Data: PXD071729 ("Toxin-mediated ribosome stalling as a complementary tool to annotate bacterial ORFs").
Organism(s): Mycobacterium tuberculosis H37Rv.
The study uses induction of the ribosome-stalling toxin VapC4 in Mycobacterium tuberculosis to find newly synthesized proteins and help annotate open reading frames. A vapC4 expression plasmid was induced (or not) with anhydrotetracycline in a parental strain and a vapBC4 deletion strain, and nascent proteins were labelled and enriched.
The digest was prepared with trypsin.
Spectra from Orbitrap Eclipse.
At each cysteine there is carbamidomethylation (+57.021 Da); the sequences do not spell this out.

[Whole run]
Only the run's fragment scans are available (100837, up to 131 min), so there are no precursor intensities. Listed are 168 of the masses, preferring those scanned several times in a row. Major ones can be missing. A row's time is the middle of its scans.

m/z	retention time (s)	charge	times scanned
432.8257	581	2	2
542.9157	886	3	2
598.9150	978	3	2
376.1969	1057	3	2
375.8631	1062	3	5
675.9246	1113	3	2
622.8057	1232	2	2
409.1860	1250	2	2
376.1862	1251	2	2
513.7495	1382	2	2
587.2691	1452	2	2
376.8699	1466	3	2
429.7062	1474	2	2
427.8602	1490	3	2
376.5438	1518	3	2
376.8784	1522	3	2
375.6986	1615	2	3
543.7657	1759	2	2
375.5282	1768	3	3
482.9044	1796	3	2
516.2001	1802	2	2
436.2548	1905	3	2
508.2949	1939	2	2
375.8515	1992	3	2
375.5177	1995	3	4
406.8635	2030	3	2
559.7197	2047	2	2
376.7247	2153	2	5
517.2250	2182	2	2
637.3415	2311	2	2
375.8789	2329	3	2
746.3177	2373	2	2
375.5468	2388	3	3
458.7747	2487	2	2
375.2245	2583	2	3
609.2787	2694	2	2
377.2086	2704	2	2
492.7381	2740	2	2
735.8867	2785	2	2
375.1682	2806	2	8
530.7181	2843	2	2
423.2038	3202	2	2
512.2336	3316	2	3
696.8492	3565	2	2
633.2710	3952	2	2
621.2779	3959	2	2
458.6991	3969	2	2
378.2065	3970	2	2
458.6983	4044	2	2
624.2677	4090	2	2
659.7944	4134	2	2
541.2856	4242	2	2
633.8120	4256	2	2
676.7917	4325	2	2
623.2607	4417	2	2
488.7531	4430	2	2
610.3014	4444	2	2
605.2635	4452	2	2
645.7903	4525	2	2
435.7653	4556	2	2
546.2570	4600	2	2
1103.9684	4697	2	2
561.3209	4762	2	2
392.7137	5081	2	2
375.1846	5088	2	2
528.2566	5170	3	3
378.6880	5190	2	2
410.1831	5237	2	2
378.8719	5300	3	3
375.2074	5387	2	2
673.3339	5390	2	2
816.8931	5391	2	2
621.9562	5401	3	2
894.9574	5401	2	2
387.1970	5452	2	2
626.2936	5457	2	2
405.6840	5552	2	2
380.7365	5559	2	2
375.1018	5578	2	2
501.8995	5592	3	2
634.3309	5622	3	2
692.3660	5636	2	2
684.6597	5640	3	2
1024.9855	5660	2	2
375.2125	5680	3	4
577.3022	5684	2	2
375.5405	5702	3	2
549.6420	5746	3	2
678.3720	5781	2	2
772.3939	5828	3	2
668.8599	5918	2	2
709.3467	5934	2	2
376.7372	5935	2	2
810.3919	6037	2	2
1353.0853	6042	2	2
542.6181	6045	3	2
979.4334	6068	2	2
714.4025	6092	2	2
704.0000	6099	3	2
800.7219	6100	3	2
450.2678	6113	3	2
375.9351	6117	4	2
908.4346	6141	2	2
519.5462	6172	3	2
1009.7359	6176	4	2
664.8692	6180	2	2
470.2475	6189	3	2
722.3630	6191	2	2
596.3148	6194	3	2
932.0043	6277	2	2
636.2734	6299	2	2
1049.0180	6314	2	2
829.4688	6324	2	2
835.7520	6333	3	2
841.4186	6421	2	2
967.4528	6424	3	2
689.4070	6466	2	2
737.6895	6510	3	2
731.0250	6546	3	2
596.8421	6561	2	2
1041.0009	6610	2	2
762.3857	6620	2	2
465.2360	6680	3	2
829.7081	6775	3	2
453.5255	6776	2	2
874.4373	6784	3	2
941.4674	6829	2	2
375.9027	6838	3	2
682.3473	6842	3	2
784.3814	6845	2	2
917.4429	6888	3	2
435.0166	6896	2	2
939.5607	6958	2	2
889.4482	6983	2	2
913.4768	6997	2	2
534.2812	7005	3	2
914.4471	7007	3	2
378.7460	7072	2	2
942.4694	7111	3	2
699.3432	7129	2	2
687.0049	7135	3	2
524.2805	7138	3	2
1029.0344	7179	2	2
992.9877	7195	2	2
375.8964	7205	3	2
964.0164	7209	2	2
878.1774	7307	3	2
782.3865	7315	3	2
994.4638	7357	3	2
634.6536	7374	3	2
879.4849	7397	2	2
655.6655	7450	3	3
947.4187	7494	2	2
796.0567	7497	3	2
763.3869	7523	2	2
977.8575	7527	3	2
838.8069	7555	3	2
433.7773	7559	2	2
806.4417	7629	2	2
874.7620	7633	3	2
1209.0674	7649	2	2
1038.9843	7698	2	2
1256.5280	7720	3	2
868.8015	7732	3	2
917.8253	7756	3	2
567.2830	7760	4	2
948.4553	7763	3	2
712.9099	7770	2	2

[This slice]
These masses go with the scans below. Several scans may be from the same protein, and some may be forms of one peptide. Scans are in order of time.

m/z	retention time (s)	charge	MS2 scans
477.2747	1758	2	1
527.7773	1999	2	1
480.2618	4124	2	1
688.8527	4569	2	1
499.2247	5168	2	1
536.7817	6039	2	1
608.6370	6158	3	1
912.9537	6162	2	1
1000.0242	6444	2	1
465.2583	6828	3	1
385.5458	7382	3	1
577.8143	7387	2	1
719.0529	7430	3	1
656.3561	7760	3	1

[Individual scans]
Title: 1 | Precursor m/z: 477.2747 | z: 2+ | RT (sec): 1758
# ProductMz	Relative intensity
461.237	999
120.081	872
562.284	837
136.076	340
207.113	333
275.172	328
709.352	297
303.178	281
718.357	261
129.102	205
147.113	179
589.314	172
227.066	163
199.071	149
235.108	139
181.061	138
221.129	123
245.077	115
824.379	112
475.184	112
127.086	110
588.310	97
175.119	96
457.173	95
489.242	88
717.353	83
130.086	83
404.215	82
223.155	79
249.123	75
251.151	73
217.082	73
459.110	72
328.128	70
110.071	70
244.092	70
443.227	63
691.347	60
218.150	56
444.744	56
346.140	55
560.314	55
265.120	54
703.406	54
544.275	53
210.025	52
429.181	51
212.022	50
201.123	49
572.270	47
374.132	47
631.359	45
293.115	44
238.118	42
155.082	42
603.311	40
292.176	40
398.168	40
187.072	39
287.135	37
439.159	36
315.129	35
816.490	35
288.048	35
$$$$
Putative peptide: HLVEVTQK [90%]
Source protein: Gamma-glutamyl-hercynylcysteine sulfoxide hydrolase (egtC, O69670)
Assignments:
110.071,imm(H)
129.102,y1-H2O
130.086,y1-NH3
147.113,y1
223.155,a2
251.151,b2
275.172,y2
404.215,b7 2+
560.314,b5-H2O
703.406,y6
816.490,y7
Probable second peptide in the scan: EDFTGEGAK/2 at m/z 477.21, with y2 218.150, b2 245.077, y5 461.237, y6 562.284, y7 709.352, y8 824.379

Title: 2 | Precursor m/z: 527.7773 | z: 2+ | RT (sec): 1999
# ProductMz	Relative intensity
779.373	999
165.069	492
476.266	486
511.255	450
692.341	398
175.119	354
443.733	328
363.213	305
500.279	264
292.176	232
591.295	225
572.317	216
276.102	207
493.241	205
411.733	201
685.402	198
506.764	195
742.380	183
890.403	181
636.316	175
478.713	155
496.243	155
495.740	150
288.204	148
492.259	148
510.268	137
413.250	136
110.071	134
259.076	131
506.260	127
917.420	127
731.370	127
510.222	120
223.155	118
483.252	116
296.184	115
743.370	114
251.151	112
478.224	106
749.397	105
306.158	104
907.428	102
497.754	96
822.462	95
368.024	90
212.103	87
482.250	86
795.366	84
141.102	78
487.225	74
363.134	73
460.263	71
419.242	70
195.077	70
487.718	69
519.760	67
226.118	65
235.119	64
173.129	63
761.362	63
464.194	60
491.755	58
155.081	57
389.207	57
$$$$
Putative peptide: APHLLM[+15.9949]NSR [99%]
Source protein: Probable acetyl-CoA acetyltransferase (fadA4, P9WG69)
Assignments:
110.071,imm(H)
141.102,a2
175.119,y1
306.158,b3
411.733,y7-CH4SO 2+
419.242,b4
443.733,y7 2+
460.263,y8-CH4SO 2+
483.252,y8-H2O 2+
492.259,y8 2+
572.317,y5-CH4SO
636.316,y5
685.402,y6-CH4SO
749.397,y6
822.462,y7-CH4SO
Probable second peptide in the scan: M[+15.9949]QSTDGMIR/2 at m/z 527.74, with b2 276.102, y2 288.204, b3 363.134, y4 476.266, y5 591.295, y6 692.341, y7 779.373, y8 907.428

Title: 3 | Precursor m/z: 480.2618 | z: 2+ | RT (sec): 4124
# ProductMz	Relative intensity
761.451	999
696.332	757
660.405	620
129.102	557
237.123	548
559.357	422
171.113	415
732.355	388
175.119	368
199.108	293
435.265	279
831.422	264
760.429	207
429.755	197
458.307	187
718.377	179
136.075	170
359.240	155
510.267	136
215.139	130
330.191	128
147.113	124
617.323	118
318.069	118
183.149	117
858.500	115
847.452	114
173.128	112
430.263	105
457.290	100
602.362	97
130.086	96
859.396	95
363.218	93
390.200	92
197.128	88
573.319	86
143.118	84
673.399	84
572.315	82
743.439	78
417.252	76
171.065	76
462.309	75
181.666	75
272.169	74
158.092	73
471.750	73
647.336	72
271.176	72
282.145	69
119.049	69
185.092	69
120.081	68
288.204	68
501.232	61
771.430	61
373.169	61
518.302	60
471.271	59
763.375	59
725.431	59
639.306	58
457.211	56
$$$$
Putative peptide: KVDVQNEK [90%]
Source protein: Small ribosomal subunit protein uS19 (rpsS, P9WH45)
Assignments:
129.102,y1-H2O
130.086,y1-NH3
147.113,y1
373.169,y3-NH3
390.200,y3
471.750,precursor-NH3 2+
501.232,y4-NH3
617.323,y5
732.355,y6
831.422,y7
Probable second peptide in the scan: TPTTTVAIR/2 at m/z 480.28, with y1 175.119, b2 199.108, y2 288.204, y3 359.240, y4 458.307, y5 559.357, y6 660.405, y7 761.451, y8 858.500

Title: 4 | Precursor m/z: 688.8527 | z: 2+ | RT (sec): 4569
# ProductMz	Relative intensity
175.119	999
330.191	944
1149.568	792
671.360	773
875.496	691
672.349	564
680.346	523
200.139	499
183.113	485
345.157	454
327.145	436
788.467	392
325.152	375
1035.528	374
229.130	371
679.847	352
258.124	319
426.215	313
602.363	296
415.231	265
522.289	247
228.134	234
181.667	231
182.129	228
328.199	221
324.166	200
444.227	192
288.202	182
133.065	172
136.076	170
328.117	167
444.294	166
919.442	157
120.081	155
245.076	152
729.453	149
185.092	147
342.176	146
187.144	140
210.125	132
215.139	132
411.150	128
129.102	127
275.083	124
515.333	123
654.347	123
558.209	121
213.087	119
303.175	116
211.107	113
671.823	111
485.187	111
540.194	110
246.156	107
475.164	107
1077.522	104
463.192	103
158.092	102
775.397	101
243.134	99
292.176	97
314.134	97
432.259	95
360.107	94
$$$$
Putative peptide: QVNCSVSSAGVLR [99%]
Source protein: dTDP-4-dehydrorhamnose 3,5-epimerase (rmlC, P9WH11)
Assignments:
158.092,y1-NH3
175.119,y1
200.139,a2
210.125,b2-H2O
211.107,b2-NH3
228.134,b2
275.083,internal-NC
288.202,y2
324.166,b3-H2O
325.152,b3-NH3
342.176,b3
444.294,y4
485.187,b4-NH3
515.333,y5
602.363,y6
679.847,precursor-H2O 2+
680.346,precursor-NH3 2+
788.467,y8
875.496,y9
1035.528,y10
1149.568,y11

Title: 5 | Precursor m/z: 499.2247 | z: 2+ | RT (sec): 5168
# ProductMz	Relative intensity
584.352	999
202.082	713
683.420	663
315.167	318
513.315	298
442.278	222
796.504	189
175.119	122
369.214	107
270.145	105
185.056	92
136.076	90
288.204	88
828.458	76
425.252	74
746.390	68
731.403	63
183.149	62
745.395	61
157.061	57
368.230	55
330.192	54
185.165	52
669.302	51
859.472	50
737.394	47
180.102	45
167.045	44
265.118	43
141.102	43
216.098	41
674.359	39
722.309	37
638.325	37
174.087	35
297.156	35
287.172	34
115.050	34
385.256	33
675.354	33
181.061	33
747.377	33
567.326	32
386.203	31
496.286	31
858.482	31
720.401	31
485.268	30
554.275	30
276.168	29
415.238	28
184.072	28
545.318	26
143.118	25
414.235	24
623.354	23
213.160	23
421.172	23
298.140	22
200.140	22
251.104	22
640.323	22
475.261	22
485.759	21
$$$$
Putative peptide: NDVDMFTR [98%]
Source protein: Probable acetyl-CoA acetyltransferase (fadA4, P9WG69)
Assignments:
175.119,y1
202.082,a2
276.168,y2
554.275,y4
669.302,y5
Probable second peptide in the scan: SNLVAAGPIR/2 at m/z 499.29, with y2 288.204, b3 315.167, y3 385.256, b4 414.235, y4 442.278, b5 485.268, y5 513.315, y6 584.352, y7 683.420, y8 796.504

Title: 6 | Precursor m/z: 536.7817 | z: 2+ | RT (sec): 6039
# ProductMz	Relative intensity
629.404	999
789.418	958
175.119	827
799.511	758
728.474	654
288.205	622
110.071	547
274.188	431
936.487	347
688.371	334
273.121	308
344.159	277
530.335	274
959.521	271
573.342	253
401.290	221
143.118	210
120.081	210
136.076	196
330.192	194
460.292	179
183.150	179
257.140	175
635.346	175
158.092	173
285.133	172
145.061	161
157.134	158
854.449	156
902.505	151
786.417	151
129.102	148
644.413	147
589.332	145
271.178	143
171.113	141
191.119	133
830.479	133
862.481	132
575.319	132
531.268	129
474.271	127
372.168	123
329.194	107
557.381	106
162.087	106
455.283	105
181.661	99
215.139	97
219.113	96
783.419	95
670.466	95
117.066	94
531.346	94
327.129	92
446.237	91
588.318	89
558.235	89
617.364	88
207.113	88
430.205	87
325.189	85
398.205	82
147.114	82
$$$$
Putative peptide: AFAGHSLDVR [98%]
Source protein: dTDP-4-dehydrorhamnose 3,5-epimerase (rmlC, P9WH11)
Assignments:
110.071,imm(H)
120.081,imm(F)
158.092,y1-NH3
175.119,y1
191.119,a2
219.113,b2
274.188,y2
589.332,y5
783.419,y7
854.449,y8
Probable second peptide in the scan: SGQAVVELLR/2 at m/z 536.31, with b2 145.061, b3 273.121, y2 288.205, b4 344.159, y3 401.290, y4 530.335, y5 629.404, y6 728.474, y7 799.511

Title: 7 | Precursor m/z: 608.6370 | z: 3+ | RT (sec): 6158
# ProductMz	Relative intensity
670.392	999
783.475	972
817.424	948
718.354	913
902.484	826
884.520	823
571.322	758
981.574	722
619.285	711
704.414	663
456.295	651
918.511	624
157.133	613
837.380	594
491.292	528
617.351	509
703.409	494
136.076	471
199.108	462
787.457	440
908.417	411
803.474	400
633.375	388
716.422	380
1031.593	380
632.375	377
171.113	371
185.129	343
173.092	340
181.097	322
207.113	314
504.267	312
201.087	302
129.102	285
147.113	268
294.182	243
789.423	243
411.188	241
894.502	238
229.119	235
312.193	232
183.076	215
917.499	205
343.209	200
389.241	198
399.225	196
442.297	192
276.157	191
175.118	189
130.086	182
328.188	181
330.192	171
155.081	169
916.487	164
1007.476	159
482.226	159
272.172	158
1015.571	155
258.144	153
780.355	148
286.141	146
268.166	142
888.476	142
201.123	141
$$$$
Putative peptide: AREFDVVVAGGQESMTK [90%]
Source protein: Probable acetyl-CoA acetyltransferase (fadA4, P9WG69)
Assignments:
129.102,y1-H2O
130.086,y1-NH3
147.113,y1
181.097,y3-H2O 2+
619.285,b5
718.354,b6
780.355,y7
789.423,a7
817.424,b7
837.380,y8
908.417,y9
916.487,b8
1007.476,y10
Probable second peptide in the scan: YAPTIVDLAPR/2 at m/z 608.34, with y1 175.118, y2 272.172, y3 343.209, y4 456.295, y5 571.322, y6 670.392, y7 783.475, y8 884.520, y9 981.574

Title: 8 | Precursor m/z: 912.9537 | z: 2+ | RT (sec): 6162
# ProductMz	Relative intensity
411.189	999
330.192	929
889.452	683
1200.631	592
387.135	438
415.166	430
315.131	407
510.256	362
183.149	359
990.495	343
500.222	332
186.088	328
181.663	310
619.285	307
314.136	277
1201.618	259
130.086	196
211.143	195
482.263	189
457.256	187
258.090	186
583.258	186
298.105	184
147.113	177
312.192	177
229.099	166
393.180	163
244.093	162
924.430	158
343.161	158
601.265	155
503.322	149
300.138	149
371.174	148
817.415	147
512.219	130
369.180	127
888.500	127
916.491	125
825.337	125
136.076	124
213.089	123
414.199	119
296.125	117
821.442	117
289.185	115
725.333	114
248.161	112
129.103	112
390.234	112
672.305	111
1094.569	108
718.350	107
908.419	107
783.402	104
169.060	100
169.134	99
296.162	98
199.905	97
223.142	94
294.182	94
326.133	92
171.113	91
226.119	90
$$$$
Putative peptide: AREFDVVVAGGQESMTK isolated at M+1 [80%] or something unlisted [20%]
Source protein: Probable acetyl-CoA acetyltransferase (fadA4, P9WG69), if the peptide is right
Assignments:
129.103,y1-H2O
130.086,y1-NH3
147.113,y1
248.161,y2
619.285,b5
718.350,b6
817.415,b7
888.500,a8
908.419,y9
916.491,b8

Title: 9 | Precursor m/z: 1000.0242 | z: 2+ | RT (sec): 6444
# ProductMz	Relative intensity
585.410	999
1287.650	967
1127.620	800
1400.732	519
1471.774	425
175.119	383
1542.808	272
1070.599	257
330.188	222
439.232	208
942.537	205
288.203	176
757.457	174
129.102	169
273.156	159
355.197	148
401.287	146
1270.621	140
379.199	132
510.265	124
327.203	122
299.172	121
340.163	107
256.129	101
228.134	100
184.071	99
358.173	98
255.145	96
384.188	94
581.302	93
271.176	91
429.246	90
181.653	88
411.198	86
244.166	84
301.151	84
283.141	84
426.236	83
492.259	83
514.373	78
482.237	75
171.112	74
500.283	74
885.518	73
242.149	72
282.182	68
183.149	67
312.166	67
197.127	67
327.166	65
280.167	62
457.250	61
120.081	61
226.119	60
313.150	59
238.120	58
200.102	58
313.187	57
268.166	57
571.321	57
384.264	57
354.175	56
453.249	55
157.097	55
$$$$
Putative peptide: GSGVGVAALCGAGGQGDALILR [99%]
Source protein: Probable acetyl-CoA acetyltransferase (fadA4, P9WG69)
Assignments:
129.102,internal-GV-CO
157.097,internal-GV
171.112,internal-VA
175.119,y1
184.071,b3-H2O
228.134,internal-GVA
242.149,internal-VAA
271.176,y2-NH3
273.156,a4
283.141,b4-H2O
288.203,y2
299.172,internal-GVAA
301.151,b4
313.187,internal-GVGV
327.203,internal-VGVA
340.163,b5-H2O
358.173,b5
384.264,y3-NH3
401.287,y3
439.232,b6-H2O
510.265,b7-H2O
514.373,y4
581.302,b8-H2O
585.410,y5
757.457,y7
885.518,y8
942.537,y9
1070.599,y11
1127.620,y12
1270.621,y13-NH3
1287.650,y13
1400.732,y14
1471.774,y15
1542.808,y16

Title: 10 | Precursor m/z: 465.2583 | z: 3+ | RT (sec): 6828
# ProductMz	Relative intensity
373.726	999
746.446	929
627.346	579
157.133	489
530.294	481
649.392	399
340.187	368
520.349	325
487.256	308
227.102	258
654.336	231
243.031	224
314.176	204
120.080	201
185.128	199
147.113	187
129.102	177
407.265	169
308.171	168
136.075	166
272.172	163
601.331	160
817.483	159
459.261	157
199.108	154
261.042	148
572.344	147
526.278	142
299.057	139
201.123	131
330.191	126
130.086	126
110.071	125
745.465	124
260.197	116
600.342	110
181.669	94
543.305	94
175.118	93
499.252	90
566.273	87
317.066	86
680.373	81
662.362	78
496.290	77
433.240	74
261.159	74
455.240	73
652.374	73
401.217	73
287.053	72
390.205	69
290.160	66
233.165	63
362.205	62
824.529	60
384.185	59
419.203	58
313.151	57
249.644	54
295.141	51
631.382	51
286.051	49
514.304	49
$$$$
Putative peptide: GLHFAQLPPSQAK [99%]
Source protein: dTDP-4-dehydrorhamnose 3,5-epimerase (rmlC, P9WH11)
Assignments:
110.071,imm(H)
120.080,imm(F)
129.102,y1-H2O
130.086,y1-NH3
147.113,y1
201.123,y2-NH3
290.160,b3-H2O
295.141,internal-PSQ-H2O
308.171,b3
313.151,internal-PSQ
314.176,y6 2+
362.205,y7-NH3 2+
384.185,internal-PSQA
433.240,y4
455.240,b4
526.278,b5
530.294,y5
627.346,y6
654.336,b6

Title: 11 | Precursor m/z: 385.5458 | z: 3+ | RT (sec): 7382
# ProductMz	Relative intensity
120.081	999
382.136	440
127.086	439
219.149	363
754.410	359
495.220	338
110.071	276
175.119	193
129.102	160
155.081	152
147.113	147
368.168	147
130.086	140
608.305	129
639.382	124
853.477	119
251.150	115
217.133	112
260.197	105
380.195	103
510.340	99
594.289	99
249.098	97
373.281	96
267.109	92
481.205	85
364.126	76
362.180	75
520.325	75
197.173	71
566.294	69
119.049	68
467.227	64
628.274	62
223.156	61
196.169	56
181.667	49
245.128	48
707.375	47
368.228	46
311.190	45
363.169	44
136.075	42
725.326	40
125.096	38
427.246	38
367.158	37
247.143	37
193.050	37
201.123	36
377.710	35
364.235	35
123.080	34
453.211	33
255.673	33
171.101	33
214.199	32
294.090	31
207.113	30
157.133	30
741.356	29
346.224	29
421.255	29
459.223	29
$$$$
Putative peptide: GPFVDEHLLK [99%]
Source protein: Small ribosomal subunit protein uS19 (rpsS, P9WH45)
Assignments:
110.071,imm(H)
120.081,imm(F)
127.086,a2
129.102,y1-H2O
130.086,y1-NH3
147.113,y1
155.081,b2
217.133,internal-PF-CO
219.149,internal-FV-CO
223.156,internal-HL-CO
245.128,internal-PF
247.143,internal-FV
249.098,internal-EH-H2O
251.150,internal-HL
255.673,y4 2+
260.197,y2
267.109,internal-EH
311.190,y5-H2O 2+
362.180,internal-EHL-H2O
364.126,internal-DEH-H2O
364.235,internal-HLL
373.281,y3
377.710,y6 2+
380.195,internal-EHL
382.136,internal-DEH
427.246,y7 2+
459.223,internal-PFVD
481.205,internal-VDEH
495.220,internal-DEHL
510.340,y4
639.382,y5
725.326,internal-PFVDEH
754.410,y6
853.477,y7

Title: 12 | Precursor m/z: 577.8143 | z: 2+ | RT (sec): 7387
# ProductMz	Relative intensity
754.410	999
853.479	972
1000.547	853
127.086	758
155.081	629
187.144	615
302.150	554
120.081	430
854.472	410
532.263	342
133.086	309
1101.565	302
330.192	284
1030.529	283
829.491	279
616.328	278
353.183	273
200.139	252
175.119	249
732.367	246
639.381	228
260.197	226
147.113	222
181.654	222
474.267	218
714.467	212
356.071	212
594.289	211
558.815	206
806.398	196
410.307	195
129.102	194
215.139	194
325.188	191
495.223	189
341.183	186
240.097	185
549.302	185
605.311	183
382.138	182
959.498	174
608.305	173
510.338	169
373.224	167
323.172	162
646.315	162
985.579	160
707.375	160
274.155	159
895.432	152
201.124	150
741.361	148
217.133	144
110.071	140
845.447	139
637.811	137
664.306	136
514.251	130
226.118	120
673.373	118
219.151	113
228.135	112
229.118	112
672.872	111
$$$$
Same neutral mass as scan 11, at another charge and at about the same time. The peaks in common include that scan's b2, y1, y2, y4, y5, y6 and y7.
Putative peptide: GPFVDEHLLK [99%]
Source protein: Small ribosomal subunit protein uS19 (rpsS, P9WH45)
Assignments:
110.071,imm(H)
120.081,imm(F)
127.086,a2
129.102,y1-H2O
147.113,y1
155.081,b2
260.197,y2
274.155,a3
302.150,b3
382.138,internal-DEH
495.223,internal-DEHL
510.338,y4
549.302,y9 2+
639.381,y5
754.410,y6
853.479,y7
895.432,b8
1000.547,y8

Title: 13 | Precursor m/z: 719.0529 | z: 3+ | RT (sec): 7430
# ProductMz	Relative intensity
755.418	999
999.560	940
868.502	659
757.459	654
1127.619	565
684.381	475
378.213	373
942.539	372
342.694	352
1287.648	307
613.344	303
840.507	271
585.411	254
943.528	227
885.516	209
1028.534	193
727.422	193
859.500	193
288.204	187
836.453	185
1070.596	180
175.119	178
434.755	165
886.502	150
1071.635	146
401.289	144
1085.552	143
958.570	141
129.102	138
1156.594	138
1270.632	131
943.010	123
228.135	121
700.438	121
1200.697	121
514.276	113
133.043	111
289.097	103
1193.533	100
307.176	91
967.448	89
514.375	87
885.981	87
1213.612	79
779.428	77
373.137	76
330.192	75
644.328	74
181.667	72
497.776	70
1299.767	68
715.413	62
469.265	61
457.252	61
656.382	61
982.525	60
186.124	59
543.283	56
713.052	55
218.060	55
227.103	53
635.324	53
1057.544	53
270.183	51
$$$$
Compared with scan 9, the neutral mass is about 156.10 Da heavier. The peaks in common include scan 9's y4, y5, y7, y8, y9, y11, y12 and y13. Shifted by that mass: that scan's b4 to 457.252 (b5 here), b5 to 514.276 (b6 here).
Putative peptide: RGSGVGVAALCGAGGQGDALILR [99%]
Source protein: Probable acetyl-CoA acetyltransferase (fadA4, P9WG69)
Assignments:
133.043,imm(C(cam))
175.119,y1
218.060,internal-CG
228.135,internal-GVA
288.204,y2
289.097,internal-CGA
307.176,b7 2+
342.694,b8 2+
378.213,b9 2+
401.289,y3
434.755,b10 2+
457.252,b5
514.276,b6
514.375,y4
543.283,b12 2+
585.411,y5
613.344,b7
635.324,y13-H2O 2+
644.328,y13 2+
656.382,a8
684.381,b8
700.438,y6
713.052,precursor-H2O 3+
727.422,a9
755.418,b9
757.459,y7
840.507,a10
868.502,b10
885.516,y8
942.539,y9
999.560,y10
1028.534,b11
1070.596,y11
1085.552,b12
1127.619,y12
1156.594,b13
1213.612,b14
1270.632,b15
1287.648,y13
Probable second peptide in the scan: GVINVNEEVEIVGIRPSTTK/3 at m/z 718.73, with b3 270.183, y8 859.500, y9 958.570, y11 1200.697, y12 1299.767

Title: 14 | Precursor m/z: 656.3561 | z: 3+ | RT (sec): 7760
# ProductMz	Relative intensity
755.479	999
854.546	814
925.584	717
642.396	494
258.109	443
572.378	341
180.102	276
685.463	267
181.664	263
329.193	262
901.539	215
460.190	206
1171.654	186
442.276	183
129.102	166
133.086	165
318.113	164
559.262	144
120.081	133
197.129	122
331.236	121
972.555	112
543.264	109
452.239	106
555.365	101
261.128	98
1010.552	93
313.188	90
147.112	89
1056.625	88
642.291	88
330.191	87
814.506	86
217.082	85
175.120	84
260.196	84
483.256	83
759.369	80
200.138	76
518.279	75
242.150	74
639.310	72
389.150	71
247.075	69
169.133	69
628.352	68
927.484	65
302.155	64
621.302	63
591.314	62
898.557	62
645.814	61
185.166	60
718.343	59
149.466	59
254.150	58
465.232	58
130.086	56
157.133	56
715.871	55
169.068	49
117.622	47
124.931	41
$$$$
Putative peptide: LM[+15.9949]GSLKDFSASELGAIAIK [99%]
Source protein: Probable acetyl-CoA acetyltransferase (fadA4, P9WG69)
Assignments:
120.081,imm(F)
129.102,y1-H2O
130.086,y1-NH3
147.112,y1
197.129,b2-CH4SO
254.150,b3-CH4SO
260.196,y2
261.128,b2
331.236,y3
572.378,y6
628.352,b6-H2O
685.463,y7
718.343,b14-NH3 2+
814.506,y8
901.539,y9
927.484,y18 2+

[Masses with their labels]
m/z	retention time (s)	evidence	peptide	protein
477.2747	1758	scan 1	HLVEVTQK	egtC
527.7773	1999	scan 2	APHLLM[+15.9949]NSR	fadA4
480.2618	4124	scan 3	KVDVQNEK	rpsS
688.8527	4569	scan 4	QVNCSVSSAGVLR	rmlC
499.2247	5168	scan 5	NDVDMFTR	fadA4
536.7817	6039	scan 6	AFAGHSLDVR	rmlC
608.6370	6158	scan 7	AREFDVVVAGGQESMTK	fadA4
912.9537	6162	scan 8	AREFDVVVAGGQESMTK isolated at M+1 (uncertain)	fadA4, if the peptide is right
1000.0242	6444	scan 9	GSGVGVAALCGAGGQGDALILR	fadA4
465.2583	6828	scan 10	GLHFAQLPPSQAK	rmlC
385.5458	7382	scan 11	GPFVDEHLLK	rpsS
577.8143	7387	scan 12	GPFVDEHLLK	rpsS
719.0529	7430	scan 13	RGSGVGVAALCGAGGQGDALILR	fadA4
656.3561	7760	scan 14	LM[+15.9949]GSLKDFSASELGAIAIK	fadA4

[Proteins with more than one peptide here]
- Scans 2, 5, 7, 9, 13 and 14: 6 peptides of Probable acetyl-CoA acetyltransferase (fadA4, P9WG69). These scans cover residues 17-35, 104-129, 165-172 and 369-391 of its 393 residues. Scan 8 may belong here too.
- Scans 3, 11 and 12: 2 peptides of Small ribosomal subunit protein uS19 (rpsS, P9WH45). These scans cover residues 8-25 of its 93 residues.
- Scans 4, 6 and 10: 3 peptides of dTDP-4-dehydrorhamnose 3,5-epimerase (rmlC, P9WH11). These scans cover residues 37-72 of its 202 residues.